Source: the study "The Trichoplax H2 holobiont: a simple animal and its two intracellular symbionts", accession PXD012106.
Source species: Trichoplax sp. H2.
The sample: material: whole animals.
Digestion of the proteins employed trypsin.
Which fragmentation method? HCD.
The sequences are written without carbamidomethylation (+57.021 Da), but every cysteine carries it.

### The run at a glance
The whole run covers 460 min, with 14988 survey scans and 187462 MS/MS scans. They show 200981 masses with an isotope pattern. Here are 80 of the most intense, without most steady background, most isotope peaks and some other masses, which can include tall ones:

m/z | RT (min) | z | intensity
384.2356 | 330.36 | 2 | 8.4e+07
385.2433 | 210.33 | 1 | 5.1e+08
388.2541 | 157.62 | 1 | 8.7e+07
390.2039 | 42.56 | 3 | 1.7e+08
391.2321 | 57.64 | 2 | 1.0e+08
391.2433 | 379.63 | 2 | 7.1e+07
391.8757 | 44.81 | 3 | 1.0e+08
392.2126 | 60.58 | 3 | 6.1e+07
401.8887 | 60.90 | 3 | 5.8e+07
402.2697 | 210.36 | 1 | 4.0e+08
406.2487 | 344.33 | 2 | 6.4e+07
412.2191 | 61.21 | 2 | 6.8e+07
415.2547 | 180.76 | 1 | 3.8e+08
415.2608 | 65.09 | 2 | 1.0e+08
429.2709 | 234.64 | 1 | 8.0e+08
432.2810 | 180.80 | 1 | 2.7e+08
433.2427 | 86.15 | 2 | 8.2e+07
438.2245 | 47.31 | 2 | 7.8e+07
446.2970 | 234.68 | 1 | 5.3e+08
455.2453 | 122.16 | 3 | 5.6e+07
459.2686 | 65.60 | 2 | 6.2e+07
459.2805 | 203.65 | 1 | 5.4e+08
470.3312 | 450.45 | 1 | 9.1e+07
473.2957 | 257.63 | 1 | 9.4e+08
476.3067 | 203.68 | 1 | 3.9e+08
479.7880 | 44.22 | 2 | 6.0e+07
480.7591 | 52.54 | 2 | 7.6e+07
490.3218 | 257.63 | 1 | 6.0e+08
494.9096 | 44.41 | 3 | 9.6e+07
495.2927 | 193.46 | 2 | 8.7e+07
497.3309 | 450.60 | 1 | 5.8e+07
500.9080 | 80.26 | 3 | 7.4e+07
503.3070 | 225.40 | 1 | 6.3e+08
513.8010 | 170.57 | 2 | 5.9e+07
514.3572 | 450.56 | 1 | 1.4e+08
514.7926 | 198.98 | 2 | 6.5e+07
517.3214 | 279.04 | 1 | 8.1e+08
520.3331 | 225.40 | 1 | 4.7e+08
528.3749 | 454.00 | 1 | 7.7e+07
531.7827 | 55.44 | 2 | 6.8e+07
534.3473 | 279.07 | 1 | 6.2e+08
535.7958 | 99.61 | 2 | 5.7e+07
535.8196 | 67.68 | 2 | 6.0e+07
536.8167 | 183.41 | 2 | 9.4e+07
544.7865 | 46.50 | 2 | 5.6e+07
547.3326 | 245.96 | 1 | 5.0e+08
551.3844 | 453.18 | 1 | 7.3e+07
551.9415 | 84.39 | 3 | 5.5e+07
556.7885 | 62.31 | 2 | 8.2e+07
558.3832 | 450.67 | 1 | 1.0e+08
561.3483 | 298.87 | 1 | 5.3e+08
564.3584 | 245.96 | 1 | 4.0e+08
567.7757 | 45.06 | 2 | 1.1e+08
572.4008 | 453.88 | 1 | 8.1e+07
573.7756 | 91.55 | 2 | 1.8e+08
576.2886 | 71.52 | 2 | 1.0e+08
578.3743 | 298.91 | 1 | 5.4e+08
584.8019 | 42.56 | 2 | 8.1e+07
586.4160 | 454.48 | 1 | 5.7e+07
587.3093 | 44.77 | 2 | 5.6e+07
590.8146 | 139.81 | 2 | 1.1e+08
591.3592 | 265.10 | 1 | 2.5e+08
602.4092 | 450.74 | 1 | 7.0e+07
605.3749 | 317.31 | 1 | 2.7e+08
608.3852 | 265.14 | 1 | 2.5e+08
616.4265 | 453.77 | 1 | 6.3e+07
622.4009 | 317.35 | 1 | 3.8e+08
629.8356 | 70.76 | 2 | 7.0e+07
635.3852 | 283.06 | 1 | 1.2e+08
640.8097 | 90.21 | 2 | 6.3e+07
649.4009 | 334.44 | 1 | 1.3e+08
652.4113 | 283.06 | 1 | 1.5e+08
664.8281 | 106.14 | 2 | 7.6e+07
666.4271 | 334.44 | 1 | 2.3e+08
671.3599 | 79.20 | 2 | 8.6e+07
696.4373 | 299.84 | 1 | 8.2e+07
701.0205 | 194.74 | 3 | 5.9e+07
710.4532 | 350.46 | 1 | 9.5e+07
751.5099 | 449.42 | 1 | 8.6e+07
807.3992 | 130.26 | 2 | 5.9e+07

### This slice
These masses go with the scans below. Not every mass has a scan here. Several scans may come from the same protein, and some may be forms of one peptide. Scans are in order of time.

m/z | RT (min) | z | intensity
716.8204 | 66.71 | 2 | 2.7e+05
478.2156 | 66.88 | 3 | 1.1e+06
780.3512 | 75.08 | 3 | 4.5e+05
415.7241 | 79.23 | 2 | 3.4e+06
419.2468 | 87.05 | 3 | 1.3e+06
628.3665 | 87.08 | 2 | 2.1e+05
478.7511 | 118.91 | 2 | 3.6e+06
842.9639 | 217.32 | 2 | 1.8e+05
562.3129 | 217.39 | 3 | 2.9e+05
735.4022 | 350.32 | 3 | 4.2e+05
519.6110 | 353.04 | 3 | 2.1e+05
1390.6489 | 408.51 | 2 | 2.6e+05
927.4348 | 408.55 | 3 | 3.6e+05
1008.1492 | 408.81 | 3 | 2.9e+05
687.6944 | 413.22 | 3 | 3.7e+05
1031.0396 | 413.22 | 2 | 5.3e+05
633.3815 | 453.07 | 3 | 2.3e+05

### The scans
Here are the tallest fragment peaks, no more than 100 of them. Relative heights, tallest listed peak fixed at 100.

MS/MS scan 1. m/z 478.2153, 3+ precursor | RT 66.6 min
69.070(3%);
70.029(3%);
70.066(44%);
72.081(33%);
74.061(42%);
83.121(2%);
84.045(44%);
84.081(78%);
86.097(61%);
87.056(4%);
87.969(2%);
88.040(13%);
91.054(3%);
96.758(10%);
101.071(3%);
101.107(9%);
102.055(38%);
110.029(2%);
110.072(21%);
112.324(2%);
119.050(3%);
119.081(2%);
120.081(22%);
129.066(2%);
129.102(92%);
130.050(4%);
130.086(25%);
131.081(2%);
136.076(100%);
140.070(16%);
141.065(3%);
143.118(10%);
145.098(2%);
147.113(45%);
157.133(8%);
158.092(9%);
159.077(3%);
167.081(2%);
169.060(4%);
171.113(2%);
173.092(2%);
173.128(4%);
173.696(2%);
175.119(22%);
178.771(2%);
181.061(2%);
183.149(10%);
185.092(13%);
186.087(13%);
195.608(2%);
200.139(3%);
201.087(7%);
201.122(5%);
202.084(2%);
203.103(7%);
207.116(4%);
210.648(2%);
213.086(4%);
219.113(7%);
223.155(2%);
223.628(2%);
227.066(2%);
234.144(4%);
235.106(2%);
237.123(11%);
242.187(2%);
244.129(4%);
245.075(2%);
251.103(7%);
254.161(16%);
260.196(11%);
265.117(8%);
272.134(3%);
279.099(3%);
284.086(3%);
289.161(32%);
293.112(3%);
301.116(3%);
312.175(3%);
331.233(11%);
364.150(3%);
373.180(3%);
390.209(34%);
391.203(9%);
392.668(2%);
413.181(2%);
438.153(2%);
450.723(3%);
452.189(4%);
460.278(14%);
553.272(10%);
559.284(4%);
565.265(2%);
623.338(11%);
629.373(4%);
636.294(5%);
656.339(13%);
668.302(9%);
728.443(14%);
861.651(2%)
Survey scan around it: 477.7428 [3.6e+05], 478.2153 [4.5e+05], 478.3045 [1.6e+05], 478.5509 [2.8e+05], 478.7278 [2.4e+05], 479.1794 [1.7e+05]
Fragment ions: {"y1": 175.119, "y3": 289.161, "y4": 390.209, "y4++": 195.608, "y5": 553.272, "y6": 668.302, "b2": 244.129, "b5": 565.265, "b6": 636.294, "y1-NH3": 158.092, "y3-NH3": 272.134, "a1": 101.107, "imm. T": 74.061, "imm. E-H2O": 84.045, "imm. K-NH3": 84.081, "imm. D": 88.040, "imm. E": 102.055, "imm. F": 120.081, "imm. Y": 136.076}
Rank 1: KDFSSAEDYTGGR, very strong
From: protein disulfide-isomerase (TRIADDRAFT_50999, B3SA60, Trichoplax adhaerens)

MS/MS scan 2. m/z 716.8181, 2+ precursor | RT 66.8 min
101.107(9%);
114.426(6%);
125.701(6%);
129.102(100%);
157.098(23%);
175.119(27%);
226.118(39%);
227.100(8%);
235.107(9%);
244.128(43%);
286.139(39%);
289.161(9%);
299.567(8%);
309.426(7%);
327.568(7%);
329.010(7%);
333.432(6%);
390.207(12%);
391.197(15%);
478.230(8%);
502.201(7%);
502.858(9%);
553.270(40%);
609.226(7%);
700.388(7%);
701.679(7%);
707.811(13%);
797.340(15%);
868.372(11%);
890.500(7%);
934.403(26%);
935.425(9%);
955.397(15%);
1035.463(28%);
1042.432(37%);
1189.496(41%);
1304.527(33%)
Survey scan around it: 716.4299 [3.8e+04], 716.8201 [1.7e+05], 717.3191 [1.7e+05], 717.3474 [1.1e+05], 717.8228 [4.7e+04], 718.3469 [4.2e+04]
Same neutral mass as scan 1, at another charge and at about the same time. Shared peaks include that scan's b2, y1, y3, y4 and y5.
Fragment ions: {"y1": 175.119, "y3": 289.161, "y4": 390.207, "y5": 553.270, "y7": 797.340, "y8": 868.372, "y9": 955.397, "y10": 1042.432, "y11": 1189.496, "y12": 1304.527, "b2": 244.128, "b3": 391.197, "b4": 478.230, "b2-H2O": 226.118, "b2-NH3": 227.100, "a1": 101.107, "precursor-H2O++": 707.811, "int(FS)": 235.107}
Rank 1: KDFSSAEDYTGGR, very strong
From: protein disulfide-isomerase (TRIADDRAFT_50999, B3SA60, Trichoplax adhaerens)

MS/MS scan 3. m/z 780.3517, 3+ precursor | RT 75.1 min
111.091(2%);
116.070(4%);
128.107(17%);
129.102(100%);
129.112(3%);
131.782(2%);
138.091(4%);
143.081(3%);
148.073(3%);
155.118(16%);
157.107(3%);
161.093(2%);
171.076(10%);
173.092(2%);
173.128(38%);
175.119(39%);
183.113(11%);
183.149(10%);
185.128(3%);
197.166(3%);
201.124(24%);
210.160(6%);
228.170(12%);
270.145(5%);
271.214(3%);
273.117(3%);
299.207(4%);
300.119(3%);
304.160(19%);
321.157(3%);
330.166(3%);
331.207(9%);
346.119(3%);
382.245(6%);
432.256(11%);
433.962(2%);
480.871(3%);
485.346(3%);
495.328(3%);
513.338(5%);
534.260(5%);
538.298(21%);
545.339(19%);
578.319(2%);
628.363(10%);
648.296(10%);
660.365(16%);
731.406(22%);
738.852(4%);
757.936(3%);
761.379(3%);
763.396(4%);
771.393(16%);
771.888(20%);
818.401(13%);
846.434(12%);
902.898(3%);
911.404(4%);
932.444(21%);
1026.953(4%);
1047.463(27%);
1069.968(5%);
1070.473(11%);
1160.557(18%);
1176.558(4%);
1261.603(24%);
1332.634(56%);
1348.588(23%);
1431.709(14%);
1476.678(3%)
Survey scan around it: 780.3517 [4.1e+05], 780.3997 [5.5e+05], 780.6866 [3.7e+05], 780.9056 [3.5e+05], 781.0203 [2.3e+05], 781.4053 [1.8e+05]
Fragment ions: {"y1": 175.119, "y3": 331.207, "y4": 432.256, "y5": 545.339, "y6": 660.365, "y7": 731.406, "y8": 846.434, "y11": 1176.558, "y13": 1348.588, "y14": 1476.678, "y14++": 738.852, "y17++": 911.404, "y20++": 1069.968, "b2": 201.124, "y1-H2O": 157.107, "y17-NH3++": 902.898, "b2-H2O": 183.113, "b3-H2O": 270.145, "a2": 173.128, "int(DLT)": 330.166, "int(CNA)": 346.119, "imm. R": 129.112, "y20++ isotope": 1070.473}
Rank 1: VTSTECNAKGDNESDADLTGVR, very strong
From: Signal recognition particle receptor subunit beta (TRIADDRAFT_57475, B3RZJ2, Trichoplax adhaerens)
Likely interfering peptide: KVATLDNGLNTEER, 2+, precursor 780.40. Ions: b2 228.170, b3 299.207, y2 304.160, b5 513.338, b6 628.363, y5 648.296, y6 761.379, y7 818.401, y8 932.444, y9 1047.463, y10 1160.557, y11 1261.603, y12 1332.634, y13 1431.709

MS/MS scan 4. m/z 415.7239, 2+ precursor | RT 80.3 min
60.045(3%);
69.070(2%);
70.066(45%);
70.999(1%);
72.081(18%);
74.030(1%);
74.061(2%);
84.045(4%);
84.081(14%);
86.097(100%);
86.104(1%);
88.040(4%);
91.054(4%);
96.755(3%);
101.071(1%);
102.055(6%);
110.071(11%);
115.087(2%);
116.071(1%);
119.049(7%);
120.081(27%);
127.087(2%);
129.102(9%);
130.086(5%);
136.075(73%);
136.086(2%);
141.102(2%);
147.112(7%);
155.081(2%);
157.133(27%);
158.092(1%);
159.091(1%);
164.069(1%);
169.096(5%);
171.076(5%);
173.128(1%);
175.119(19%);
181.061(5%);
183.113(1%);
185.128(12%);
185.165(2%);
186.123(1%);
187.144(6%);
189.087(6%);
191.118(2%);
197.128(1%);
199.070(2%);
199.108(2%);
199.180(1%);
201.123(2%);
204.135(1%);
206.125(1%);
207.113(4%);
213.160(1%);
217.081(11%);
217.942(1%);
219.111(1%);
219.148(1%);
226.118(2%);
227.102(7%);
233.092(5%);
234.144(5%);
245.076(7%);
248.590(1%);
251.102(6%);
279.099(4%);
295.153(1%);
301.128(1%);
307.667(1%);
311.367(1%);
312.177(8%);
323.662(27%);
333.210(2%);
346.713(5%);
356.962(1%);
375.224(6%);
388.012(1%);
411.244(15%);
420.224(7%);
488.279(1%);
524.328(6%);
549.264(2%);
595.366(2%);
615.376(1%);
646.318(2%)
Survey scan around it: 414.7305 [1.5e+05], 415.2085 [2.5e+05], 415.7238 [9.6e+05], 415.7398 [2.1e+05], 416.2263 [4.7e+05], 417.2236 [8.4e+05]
Fragment ions: {"y1": 147.112, "y2": 234.144, "y3": 420.224, "y4": 549.264, "y5": 646.318, "y5++": 323.662, "b2": 185.128, "y1-H2O": 129.102, "y1-NH3": 130.086, "a2": 157.133, "imm. S": 60.045, "imm. P": 70.066, "imm. E-H2O": 84.045, "imm. K-NH3": 84.081, "imm. L/I": 86.097, "imm. E": 102.055, "imm. W": 159.091}
Rank 1: LAPEWSK, very strong
From: protein disulfide-isomerase (TRIADDRAFT_50999, B3SA60, Trichoplax adhaerens)

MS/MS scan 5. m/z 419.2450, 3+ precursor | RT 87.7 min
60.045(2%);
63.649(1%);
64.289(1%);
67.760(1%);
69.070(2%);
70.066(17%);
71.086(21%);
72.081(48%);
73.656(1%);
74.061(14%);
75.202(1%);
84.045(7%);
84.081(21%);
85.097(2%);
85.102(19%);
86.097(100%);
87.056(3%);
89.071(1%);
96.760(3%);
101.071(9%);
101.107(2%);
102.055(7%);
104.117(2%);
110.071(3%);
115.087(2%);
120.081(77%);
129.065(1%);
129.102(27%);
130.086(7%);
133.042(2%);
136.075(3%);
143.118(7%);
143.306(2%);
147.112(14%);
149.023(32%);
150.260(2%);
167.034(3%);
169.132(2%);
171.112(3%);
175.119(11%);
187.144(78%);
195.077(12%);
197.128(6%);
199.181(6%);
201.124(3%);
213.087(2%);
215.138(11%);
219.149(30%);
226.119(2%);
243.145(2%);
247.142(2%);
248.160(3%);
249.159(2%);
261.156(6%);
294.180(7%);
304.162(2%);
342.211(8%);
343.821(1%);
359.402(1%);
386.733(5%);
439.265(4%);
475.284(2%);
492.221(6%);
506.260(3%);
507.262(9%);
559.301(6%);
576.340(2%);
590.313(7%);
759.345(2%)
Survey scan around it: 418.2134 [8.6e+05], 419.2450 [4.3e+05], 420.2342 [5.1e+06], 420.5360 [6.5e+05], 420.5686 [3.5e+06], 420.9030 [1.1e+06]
Fragment ions: {"y1": 147.112, "y1++": 74.061, "y2": 261.156, "y4": 492.221, "b2": 243.145, "b3": 342.211, "b4": 439.265, "y1-H2O": 129.102, "y1-NH3": 130.086, "b2-NH3": 226.119, "a1": 87.056, "imm. P": 70.066, "imm. V": 72.081, "imm. K-NH3": 84.081, "imm. L/I": 86.097, "imm. K": 101.107, "imm. C(cam)": 133.042}
Rank 1: NKVPVLIACNK, strong
From: Signal recognition particle receptor subunit beta (TRIADDRAFT_57475, B3RZJ2, Trichoplax adhaerens)

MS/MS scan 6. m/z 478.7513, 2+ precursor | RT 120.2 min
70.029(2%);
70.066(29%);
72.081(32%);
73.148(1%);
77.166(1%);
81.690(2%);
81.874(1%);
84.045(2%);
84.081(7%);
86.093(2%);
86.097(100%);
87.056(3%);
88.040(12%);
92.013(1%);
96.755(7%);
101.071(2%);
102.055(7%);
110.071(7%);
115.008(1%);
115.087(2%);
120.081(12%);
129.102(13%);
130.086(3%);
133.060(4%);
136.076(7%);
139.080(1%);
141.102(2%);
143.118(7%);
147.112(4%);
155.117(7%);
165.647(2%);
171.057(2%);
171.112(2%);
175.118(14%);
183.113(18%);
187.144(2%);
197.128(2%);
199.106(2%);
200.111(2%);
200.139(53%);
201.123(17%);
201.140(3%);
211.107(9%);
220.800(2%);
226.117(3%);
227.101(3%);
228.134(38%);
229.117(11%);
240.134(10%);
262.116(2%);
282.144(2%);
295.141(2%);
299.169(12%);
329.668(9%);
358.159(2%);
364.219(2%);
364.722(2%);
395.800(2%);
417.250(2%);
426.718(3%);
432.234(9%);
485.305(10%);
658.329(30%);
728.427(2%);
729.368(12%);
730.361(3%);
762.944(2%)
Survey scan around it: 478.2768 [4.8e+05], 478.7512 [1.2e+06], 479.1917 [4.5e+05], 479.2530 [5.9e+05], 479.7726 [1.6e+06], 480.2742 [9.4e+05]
Fragment ions: {"y1": 175.118, "y3": 432.234, "y5": 658.329, "y5++": 329.668, "y6": 729.368, "b2": 228.134, "b3": 299.169, "b2-NH3": 211.107, "b3-NH3": 282.144, "a1": 87.056, "a2": 200.139, "int(PE-CO)": 199.106, "int(PE)": 227.101, "imm. P": 70.066, "imm. E-H2O": 84.045, "imm. L/I": 86.097, "imm. E": 102.055}
Rank 1: NLAPEWAR, strong
From: protein disulfide-isomerase (TRIADDRAFT_50999, B3SA60, Trichoplax adhaerens)

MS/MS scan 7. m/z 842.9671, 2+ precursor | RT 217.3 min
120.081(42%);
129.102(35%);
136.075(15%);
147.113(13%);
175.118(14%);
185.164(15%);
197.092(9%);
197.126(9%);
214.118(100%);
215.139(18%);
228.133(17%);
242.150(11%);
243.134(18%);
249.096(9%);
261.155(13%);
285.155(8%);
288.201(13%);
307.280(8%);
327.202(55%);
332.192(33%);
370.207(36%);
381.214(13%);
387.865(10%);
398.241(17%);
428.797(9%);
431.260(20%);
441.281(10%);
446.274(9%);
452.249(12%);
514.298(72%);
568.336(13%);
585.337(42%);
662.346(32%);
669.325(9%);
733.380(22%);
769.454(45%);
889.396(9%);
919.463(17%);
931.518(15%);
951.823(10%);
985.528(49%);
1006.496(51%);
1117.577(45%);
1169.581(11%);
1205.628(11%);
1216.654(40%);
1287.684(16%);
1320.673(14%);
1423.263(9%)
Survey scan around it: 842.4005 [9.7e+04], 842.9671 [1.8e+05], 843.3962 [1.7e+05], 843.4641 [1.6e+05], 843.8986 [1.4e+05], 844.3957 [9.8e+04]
Fragment ions: {"y1": 147.113, "y2": 261.155, "y3": 332.192, "y4": 431.260, "y9": 931.518, "y11": 1117.577, "y12": 1216.654, "y13": 1287.684, "b2": 214.118, "b3": 327.202, "b4": 398.241, "b6": 568.336, "y1-H2O": 129.102, "y10-NH3": 985.528, "b2-NH3": 197.092, "b4-NH3": 381.214, "b5-NH3": 452.249, "int(TI-H2O)": 197.126, "int(TI)": 215.139, "int(NL)": 228.133, "int(AAV)": 242.150, "int(VAN)": 285.155, "int(NLAA)": 370.207}
Rank 1: VNLAAVDATANTIVANK, very strong
From: protein disulfide-isomerase (TRIADDRAFT_50999, B3SA60, Trichoplax adhaerens)

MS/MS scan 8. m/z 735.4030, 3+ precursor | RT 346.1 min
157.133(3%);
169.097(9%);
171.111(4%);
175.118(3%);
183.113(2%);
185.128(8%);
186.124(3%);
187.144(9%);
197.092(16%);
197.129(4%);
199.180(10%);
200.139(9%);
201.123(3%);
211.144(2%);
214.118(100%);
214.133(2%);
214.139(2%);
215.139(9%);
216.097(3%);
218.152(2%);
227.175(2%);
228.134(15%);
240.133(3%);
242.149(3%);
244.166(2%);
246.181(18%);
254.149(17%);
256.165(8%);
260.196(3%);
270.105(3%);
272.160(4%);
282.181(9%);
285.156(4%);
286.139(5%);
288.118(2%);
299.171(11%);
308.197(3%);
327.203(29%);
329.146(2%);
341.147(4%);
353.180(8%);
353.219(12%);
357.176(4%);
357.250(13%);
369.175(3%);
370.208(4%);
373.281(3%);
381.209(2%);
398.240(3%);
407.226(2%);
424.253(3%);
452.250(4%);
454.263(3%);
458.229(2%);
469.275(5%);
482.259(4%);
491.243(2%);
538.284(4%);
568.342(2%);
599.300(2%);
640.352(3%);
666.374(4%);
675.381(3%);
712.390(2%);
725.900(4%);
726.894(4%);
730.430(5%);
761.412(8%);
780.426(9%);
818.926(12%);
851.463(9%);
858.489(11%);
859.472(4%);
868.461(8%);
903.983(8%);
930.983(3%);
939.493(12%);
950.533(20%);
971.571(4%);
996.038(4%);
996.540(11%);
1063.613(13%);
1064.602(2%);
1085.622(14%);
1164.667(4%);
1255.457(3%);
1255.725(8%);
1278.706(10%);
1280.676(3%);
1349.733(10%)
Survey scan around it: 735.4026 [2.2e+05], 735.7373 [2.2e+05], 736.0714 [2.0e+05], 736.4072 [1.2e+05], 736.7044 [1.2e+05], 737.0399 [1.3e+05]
Compared with scan 7, this peptide measures about 519.27 Da heavier. The peaks in common include that scan's b2, b3, b4 and b6. Moved by the same mass: that scan's y1 to 666.374 (y5 here), y2 to 780.426 (y6 here), y3 to 851.463 (y7 here), y4 to 950.533 (y8 here).
Fragment ions: {"y2": 246.181, "y4": 538.284, "y5": 666.374, "y6": 780.426, "y7": 851.463, "y8": 950.533, "y9": 1063.613, "y10": 1164.667, "y11": 1278.706, "y12": 1349.733, "y12++": 675.381, "y13++": 725.900, "y14++": 761.412, "y15++": 818.926, "y16++": 868.461, "y17++": 903.983, "y18++": 939.493, "y19++": 996.038, "b2": 214.118, "b3": 327.203, "b4": 398.240, "b5": 469.275, "b6": 568.342, "y16-H2O++": 859.472, "y18-NH3++": 930.983, "b2-NH3": 197.092, "b4-NH3": 381.209, "b5-NH3": 452.250, "a2": 186.124, "int(LA-CO)": 157.133, "int(AV)": 171.111, "int(LA)": 185.128, "int(NL-CO)": 200.139, "int(NT)": 216.097, "int(NL)": 228.134, "int(AAV)": 242.149, "int(LAA)": 256.165, "int(DAT-H2O)": 270.105, "int(VAN)": 285.156, "int(AVD)": 286.139, "int(DAT)": 288.118, "int(NLA)": 299.171, "int(AAVD)": 357.176, "int(NLAA)": 370.208}
Rank 1: VNLAAVDATANTIVANKYEVK, very strong
From: protein disulfide-isomerase (TRIADDRAFT_50999, B3SA60, Trichoplax adhaerens)
Likely interfering peptide: ITGINLQDIEIIK, 2+, precursor 735.43. Ions: b2 215.139, y2 260.196, b3 272.160, y3 373.281, y6 730.430, y7 858.489, y8 971.571, y9 1085.622, y11 1255.725

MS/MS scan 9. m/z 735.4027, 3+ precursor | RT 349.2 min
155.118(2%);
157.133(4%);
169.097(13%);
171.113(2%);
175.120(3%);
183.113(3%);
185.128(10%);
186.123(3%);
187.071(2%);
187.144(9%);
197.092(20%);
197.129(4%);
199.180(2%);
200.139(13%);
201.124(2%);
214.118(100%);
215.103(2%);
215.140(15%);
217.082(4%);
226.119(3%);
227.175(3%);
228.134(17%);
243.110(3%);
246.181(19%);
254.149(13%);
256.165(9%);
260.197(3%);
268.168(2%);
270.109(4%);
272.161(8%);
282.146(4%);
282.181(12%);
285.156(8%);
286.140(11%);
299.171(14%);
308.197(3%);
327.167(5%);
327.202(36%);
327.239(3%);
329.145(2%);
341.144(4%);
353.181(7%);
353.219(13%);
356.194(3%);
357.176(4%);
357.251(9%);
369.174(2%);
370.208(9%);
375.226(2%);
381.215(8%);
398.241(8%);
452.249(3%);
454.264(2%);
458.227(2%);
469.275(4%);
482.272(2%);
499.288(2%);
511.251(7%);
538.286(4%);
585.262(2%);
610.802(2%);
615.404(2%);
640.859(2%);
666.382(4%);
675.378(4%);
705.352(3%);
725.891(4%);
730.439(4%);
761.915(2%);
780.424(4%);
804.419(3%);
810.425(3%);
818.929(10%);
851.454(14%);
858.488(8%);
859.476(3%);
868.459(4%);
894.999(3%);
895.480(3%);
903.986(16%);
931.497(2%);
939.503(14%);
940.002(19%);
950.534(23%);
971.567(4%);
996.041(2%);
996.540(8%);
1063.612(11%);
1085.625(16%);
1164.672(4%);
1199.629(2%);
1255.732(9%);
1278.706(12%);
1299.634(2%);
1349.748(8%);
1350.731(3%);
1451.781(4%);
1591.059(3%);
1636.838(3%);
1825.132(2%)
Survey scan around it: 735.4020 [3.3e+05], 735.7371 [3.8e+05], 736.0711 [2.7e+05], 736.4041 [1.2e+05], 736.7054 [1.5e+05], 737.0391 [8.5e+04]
The same precursor as scan 8, but 3 min later. Recurring here: scan 8's y12, y12++, y13++, y15++, y16++, y17++, y18++ and y19++.
Fragment ions: {"y2": 246.181, "y3": 375.226, "y4": 538.286, "y5": 666.382, "y6": 780.424, "y7": 851.454, "y8": 950.534, "y9": 1063.612, "y10": 1164.672, "y11": 1278.706, "y12": 1349.748, "y12++": 675.378, "y13++": 725.891, "y15": 1636.838, "y15++": 818.929, "y16++": 868.459, "y17++": 903.986, "y18++": 939.503, "y19++": 996.041, "b2": 214.118, "b3": 327.202, "b4": 398.241, "b5": 469.275, "y15-NH3++": 810.425, "y16-H2O++": 859.476, "y17-NH3++": 895.480, "b2-NH3": 197.092, "b4-NH3": 381.215, "b5-NH3": 452.249, "a2": 186.123, "int(LA-CO)": 157.133, "int(AV)": 171.113, "int(LA)": 185.128, "int(DA)": 187.071, "int(TI-CO)": 187.144, "int(TI-H2O)": 197.129, "int(NL-CO)": 200.139, "int(VD)": 215.103, "int(TI)": 215.140, "int(NL)": 228.134, "int(LAA)": 256.165, "int(VAN)": 285.156, "int(AVD)": 286.140, "int(NLA)": 299.171, "int(AAVD)": 357.176, "int(NLAA)": 370.208, "y18++ isotope": 940.002}
Rank 1: VNLAAVDATANTIVANKYEVK, very strong
From: protein disulfide-isomerase (TRIADDRAFT_50999, B3SA60, Trichoplax adhaerens)

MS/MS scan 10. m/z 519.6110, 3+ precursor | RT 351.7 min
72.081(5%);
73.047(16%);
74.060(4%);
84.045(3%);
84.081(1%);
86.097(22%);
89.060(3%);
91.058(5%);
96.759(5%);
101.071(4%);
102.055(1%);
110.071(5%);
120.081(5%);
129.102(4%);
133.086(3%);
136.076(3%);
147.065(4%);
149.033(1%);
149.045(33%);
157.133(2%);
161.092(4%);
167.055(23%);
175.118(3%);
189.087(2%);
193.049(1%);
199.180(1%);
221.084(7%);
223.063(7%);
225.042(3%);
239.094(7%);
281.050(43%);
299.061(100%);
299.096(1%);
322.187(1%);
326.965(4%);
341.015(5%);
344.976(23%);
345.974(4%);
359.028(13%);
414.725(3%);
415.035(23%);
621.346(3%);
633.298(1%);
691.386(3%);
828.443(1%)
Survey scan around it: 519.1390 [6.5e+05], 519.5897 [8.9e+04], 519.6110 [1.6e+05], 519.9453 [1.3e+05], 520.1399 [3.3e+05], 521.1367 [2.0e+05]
Fragment ions: {"y1": 175.118, "y6": 691.386, "y7": 828.443, "y7++": 414.725, "b2": 189.087, "a1": 74.060, "a2": 161.092, "imm. V": 72.081, "imm. E-H2O": 84.045, "imm. L/I": 86.097, "imm. Q": 101.071, "imm. E": 102.055, "imm. H": 110.071, "imm. F": 120.081}
Rank 1: TSQAIVEHAFNALR, strong
From: protein disulfide-isomerase (TRIADDRAFT_50999, B3SA60, Trichoplax adhaerens)

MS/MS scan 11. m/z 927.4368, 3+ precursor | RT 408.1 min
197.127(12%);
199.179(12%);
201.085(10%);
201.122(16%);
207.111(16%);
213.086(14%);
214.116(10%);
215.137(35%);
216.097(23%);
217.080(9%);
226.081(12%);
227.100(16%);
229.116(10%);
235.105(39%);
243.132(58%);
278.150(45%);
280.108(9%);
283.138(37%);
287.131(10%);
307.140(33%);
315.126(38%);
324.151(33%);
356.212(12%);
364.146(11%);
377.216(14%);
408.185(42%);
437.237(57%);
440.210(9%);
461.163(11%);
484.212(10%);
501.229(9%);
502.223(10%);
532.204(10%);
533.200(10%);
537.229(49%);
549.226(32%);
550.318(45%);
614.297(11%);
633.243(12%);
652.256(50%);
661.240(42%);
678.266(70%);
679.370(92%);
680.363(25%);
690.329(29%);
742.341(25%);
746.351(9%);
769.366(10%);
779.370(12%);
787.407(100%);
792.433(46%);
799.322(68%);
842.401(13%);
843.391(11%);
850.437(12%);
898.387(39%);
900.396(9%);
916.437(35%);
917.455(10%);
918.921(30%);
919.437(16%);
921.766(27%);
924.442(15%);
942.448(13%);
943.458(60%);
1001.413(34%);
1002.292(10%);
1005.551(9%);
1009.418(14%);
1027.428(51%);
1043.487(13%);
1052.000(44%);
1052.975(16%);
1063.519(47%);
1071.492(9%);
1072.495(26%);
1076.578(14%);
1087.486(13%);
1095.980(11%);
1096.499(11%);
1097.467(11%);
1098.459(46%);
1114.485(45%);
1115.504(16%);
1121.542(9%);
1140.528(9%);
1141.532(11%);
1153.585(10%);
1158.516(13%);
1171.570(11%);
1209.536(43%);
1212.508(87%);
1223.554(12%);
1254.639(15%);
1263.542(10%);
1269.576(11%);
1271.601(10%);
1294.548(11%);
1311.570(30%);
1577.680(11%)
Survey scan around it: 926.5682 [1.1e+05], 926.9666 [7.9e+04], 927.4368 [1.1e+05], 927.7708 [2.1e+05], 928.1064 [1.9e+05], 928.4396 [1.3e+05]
Fragment ions: {"y2": 307.140, "y3": 408.185, "y4": 537.229, "y5": 652.256, "y6": 799.322, "y7": 898.387, "y8": 1027.428, "y9": 1098.459, "y10": 1212.508, "y11": 1311.570, "y18++": 1052.000, "b2": 235.105, "b3": 364.146, "b5": 549.226, "b6": 678.266, "b9": 1001.413, "b10": 1114.485, "y8-H2O": 1009.418, "y11-NH3": 1294.548, "y18-NH3++": 1043.487, "b4-NH3": 461.163, "b5-NH3": 532.204, "b6-NH3": 661.240, "b10-NH3": 1097.467, "a2": 207.111, "int(AEN)": 315.126, "int(EPP)": 324.151, "int(EII)": 356.212, "int(PPEI)": 437.237, "int(PPEII)": 550.318}
Rank 1: YAENAEPPEIIELVNAEVFDETCK, very strong
From: protein disulfide-isomerase (TRIADDRAFT_50999, B3SA60, Trichoplax adhaerens)

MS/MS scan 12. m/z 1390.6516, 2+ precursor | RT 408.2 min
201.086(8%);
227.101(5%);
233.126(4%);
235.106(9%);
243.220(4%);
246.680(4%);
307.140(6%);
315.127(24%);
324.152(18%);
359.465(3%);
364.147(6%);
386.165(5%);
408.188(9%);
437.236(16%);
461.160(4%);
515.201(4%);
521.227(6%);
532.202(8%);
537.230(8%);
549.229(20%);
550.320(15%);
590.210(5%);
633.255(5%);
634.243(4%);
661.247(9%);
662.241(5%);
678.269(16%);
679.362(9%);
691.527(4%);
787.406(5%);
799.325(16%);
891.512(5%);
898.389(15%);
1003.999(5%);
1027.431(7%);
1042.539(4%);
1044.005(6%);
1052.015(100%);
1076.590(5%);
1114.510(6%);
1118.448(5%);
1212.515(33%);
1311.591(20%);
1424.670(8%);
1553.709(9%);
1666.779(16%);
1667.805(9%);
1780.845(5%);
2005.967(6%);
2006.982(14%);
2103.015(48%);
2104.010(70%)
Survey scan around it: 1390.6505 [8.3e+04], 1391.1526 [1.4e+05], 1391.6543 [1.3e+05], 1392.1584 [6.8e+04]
The same neutral mass as scan 11, in a different charge state and at about the same time. Recurring here: that scan's y3, y4, y6, y7, y8, y10, y11 and y18++.
Fragment ions: {"y2": 307.140, "y3": 408.188, "y4": 537.230, "y6": 799.325, "y7": 898.389, "y8": 1027.431, "y10": 1212.515, "y11": 1311.591, "y12": 1424.670, "y13": 1553.709, "y14": 1666.779, "y17": 2005.967, "y18": 2103.015, "y18++": 1052.015, "b2": 235.106, "b3": 364.147, "b5": 549.229, "b6": 678.269, "b10": 1114.510, "y5-H2O": 634.243, "b4-NH3": 461.160, "b5-NH3": 532.202, "b6-NH3": 661.247, "int(AE)": 201.086, "int(EP)": 227.101, "int(AEN)": 315.127, "int(EPP)": 324.152, "int(AENA)": 386.165, "int(PPEI)": 437.236, "int(PPEII)": 550.320, "int(PPEIIE)": 679.362, "y17 isotope": 2006.982, "y18 isotope": 2104.010}
Rank 1: YAENAEPPEIIELVNAEVFDETCK, very strong
From: protein disulfide-isomerase (TRIADDRAFT_50999, B3SA60, Trichoplax adhaerens)

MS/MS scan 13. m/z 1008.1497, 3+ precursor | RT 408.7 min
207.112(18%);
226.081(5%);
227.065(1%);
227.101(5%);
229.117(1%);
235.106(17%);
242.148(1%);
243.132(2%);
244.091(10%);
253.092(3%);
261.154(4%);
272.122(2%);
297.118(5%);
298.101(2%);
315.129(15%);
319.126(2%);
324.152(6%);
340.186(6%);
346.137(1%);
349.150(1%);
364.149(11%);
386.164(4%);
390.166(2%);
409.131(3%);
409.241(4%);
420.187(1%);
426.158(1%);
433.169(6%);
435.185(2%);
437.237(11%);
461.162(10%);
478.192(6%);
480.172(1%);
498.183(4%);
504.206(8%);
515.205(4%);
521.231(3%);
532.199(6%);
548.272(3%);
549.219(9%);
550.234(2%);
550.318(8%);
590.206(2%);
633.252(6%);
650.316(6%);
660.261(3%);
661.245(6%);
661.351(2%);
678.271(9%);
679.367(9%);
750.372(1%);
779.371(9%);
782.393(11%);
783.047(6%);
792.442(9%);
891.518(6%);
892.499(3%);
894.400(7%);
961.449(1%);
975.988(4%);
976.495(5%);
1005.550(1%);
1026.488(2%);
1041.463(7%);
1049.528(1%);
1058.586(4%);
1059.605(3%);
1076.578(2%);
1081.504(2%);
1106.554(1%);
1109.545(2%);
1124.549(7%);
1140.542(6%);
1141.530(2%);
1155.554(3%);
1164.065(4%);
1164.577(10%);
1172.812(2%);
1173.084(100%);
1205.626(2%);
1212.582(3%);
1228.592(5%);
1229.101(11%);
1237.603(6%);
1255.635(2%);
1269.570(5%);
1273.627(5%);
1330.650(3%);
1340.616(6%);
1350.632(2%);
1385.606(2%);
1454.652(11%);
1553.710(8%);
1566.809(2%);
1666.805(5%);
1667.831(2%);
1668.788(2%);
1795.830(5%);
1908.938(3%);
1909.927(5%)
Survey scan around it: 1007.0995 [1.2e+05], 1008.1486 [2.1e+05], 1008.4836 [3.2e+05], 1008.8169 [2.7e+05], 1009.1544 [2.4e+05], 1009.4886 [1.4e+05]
Against scan 12, the neutral mass is about 242.14 Da heavier. Shared peaks include that scan's b2, b3 and b6. Shifted by that mass: that scan's y4 to 779.371 (y6 here), y6 to 1041.463 (y8 here), y7 to 1140.542 (y9 here), y8 to 1269.570 (y10 here), y10 to 1454.652 (y12 here).
Fragment ions: {"y2": 261.154, "y6": 779.371, "y7": 894.400, "y8": 1041.463, "y8++": 521.231, "y9": 1140.542, "y10": 1269.570, "y11": 1340.616, "y12": 1454.652, "y13": 1553.710, "y14": 1666.805, "y15": 1795.830, "y16": 1908.938, "y19++": 1124.549, "y20++": 1173.084, "y21++": 1237.603, "b2": 235.106, "b3": 364.149, "b4": 478.192, "b6": 678.271, "y20-H2O++": 1164.065, "y20-NH3++": 1164.577, "y21-H2O++": 1228.592, "y21-NH3++": 1229.101, "b3-H2O": 346.137, "b4-NH3": 461.162, "b5-NH3": 532.199, "b6-H2O": 660.261, "b6-NH3": 661.245, "a2": 207.112, "int(EN-H2O)": 226.081, "int(EP)": 227.101, "int(EV)": 229.117, "int(EI)": 243.132, "int(EN)": 244.091, "int(AEN-H2O)": 297.118, "int(AEN)": 315.129, "int(EPP)": 324.152, "int(PEI)": 340.186, "int(AENA)": 386.164, "int(PPEI)": 437.237, "int(PPEII)": 550.318, "int(PPEIIE)": 679.367, "y16 isotope": 1909.927}
Rank 1: YAENAEPPEIIELVNAEVFDETCKNK, very strong
From: protein disulfide-isomerase (TRIADDRAFT_50999, B3SA60, Trichoplax adhaerens)

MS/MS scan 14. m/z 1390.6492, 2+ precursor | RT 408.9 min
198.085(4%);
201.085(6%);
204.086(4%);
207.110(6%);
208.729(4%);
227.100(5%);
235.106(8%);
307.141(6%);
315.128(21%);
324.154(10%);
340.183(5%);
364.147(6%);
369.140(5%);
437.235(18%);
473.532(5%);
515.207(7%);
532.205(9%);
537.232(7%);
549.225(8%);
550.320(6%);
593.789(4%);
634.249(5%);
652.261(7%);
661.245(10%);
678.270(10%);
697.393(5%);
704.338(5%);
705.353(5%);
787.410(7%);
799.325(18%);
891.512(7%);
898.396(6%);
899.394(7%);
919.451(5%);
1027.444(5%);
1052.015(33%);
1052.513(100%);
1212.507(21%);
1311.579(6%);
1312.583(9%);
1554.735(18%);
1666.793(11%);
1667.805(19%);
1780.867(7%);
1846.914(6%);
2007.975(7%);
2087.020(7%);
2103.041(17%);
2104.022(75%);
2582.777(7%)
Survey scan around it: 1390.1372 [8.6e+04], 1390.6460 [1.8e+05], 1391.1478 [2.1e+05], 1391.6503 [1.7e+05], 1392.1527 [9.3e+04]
The same neutral mass as scan 11, in a different charge state. Recurring here: scan 11's y4, y5, y6, y7, y8, y10, y11 and y18++.
Fragment ions: {"y2": 307.141, "y4": 537.232, "y5": 652.261, "y6": 799.325, "y7": 898.396, "y8": 1027.444, "y10": 1212.507, "y11": 1311.579, "y14": 1666.793, "y18": 2103.041, "y18++": 1052.015, "b2": 235.106, "b3": 364.147, "b5": 549.225, "b6": 678.270, "y5-H2O": 634.249, "b5-NH3": 532.205, "b6-NH3": 661.245, "a2": 207.110, "int(AEN)": 315.128, "int(EPP)": 324.154, "int(PEI)": 340.183, "int(PPEI)": 437.235, "int(PPEII)": 550.320, "y7 isotope": 899.394, "y11 isotope": 1312.583, "y14 isotope": 1667.805}
Rank 1: YAENAEPPEIIELVNAEVFDETCK, very strong
From: protein disulfide-isomerase (TRIADDRAFT_50999, B3SA60, Trichoplax adhaerens)

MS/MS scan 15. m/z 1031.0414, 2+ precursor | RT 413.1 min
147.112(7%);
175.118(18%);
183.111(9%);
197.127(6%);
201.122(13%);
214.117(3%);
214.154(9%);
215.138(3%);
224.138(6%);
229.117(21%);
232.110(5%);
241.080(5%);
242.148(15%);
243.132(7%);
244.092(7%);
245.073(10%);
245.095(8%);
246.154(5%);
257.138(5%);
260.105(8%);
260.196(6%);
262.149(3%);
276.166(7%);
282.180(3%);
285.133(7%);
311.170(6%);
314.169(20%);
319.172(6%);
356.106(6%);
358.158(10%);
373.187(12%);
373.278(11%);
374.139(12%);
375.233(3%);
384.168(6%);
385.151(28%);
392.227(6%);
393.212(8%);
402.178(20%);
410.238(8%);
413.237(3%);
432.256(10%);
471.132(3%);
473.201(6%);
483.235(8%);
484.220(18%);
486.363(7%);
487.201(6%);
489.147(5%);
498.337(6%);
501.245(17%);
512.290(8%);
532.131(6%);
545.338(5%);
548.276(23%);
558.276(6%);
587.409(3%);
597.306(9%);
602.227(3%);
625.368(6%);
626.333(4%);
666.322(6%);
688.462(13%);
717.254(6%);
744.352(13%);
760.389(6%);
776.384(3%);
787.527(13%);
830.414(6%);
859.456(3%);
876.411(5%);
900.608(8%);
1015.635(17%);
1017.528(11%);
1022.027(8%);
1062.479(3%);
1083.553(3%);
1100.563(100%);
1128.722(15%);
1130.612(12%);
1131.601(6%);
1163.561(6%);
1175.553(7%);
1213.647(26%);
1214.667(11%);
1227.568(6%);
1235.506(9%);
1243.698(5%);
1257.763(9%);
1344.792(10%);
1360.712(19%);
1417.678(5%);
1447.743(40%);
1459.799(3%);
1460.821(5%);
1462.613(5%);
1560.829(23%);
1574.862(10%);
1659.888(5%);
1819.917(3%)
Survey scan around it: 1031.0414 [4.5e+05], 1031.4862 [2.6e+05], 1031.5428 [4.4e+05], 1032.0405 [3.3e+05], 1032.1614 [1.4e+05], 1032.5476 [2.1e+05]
Fragment ions: {"y1": 175.118, "y3": 319.172, "y6": 548.276, "y8": 776.384, "y11": 1100.563, "y12": 1213.647, "y13": 1360.712, "y14": 1447.743, "y15": 1560.829, "y16": 1659.888, "y17": 1819.917, "b2": 242.148, "b3": 402.178, "b4": 501.245, "b2-H2O": 224.138, "b3-H2O": 384.168, "b3-NH3": 385.151, "b4-H2O": 483.235, "b4-NH3": 484.220, "b5-NH3": 597.306, "b7-H2O": 830.414, "a2": 214.154, "precursor-H2O++": 1022.027, "int(IS-H2O)": 183.111, "int(IS)": 201.122, "int(LD)": 229.117, "int(CV-CO)": 232.110, "int(CV)": 260.105, "int(LCV)": 373.187}
Rank 1: QLCVISFLPNILDTGASGR, very strong
From: protein disulfide-isomerase (TRIADDRAFT_50999, B3SA60, Trichoplax adhaerens)

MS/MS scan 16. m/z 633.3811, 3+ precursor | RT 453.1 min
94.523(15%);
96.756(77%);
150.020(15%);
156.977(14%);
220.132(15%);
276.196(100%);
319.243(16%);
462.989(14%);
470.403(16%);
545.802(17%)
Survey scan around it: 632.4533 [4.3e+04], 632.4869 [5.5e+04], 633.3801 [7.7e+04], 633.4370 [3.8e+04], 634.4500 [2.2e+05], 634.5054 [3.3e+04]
Fragment ions: {"y9++": 545.802, "b5++": 276.196}
Rank 1: KLPVISVAEETVIKIMK, weak
From: non-specific serine/threonine protein kinase (TRIADDRAFT_53745, B3RQ19, Trichoplax adhaerens), if the peptide is right

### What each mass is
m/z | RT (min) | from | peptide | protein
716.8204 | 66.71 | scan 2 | KDFSSAEDYTGGR | protein disulfide-isomerase (B3SA60)
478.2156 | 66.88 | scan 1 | KDFSSAEDYTGGR | protein disulfide-isomerase (B3SA60)
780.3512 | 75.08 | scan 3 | VTSTECNAKGDNESDADLTGVR | Signal recognition particle receptor subunit beta (B3RZJ2)
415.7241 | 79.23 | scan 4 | LAPEWSK | protein disulfide-isomerase (B3SA60)
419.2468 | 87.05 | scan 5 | NKVPVLIACNK | Signal recognition particle receptor subunit beta (B3RZJ2)
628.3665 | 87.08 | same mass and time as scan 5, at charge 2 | NKVPVLIACNK | Signal recognition particle receptor subunit beta (B3RZJ2)
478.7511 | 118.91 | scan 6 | NLAPEWAR | protein disulfide-isomerase (B3SA60)
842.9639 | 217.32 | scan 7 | VNLAAVDATANTIVANK | protein disulfide-isomerase (B3SA60)
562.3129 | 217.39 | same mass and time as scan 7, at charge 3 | VNLAAVDATANTIVANK | protein disulfide-isomerase (B3SA60)
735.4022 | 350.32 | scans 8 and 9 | VNLAAVDATANTIVANKYEVK | protein disulfide-isomerase (B3SA60)
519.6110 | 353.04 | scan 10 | TSQAIVEHAFNALR | protein disulfide-isomerase (B3SA60)
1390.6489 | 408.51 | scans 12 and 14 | YAENAEPPEIIELVNAEVFDETCK | protein disulfide-isomerase (B3SA60)
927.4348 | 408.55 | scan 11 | YAENAEPPEIIELVNAEVFDETCK | protein disulfide-isomerase (B3SA60)
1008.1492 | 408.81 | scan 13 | YAENAEPPEIIELVNAEVFDETCKNK | protein disulfide-isomerase (B3SA60)
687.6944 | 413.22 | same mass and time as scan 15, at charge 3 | QLCVISFLPNILDTGASGR | protein disulfide-isomerase (B3SA60)
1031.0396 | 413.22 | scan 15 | QLCVISFLPNILDTGASGR | protein disulfide-isomerase (B3SA60)
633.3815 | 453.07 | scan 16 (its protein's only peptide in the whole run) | KLPVISVAEETVIKIMK (uncertain) | non-specific serine/threonine protein kinase (B3RQ19), if the peptide is right (rests on one peptide)

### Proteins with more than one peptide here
- Scans 1, 2, 4, 6, 7, 8, 9, 10, 11, 12, 13, 14 and 15: 9 peptides of protein disulfide-isomerase (TRIADDRAFT_50999, B3SA60, Trichoplax adhaerens). These scans cover residues 52-58, 102-115, 186-193, 202-222, 235-247 and 260-304 of its 434 residues.
- Scans 3 and 5: 2 peptides of Signal recognition particle receptor subunit beta (TRIADDRAFT_57475, B3RZJ2, Trichoplax adhaerens). These scans cover residues 188-198 and 260-281 of its 288 residues.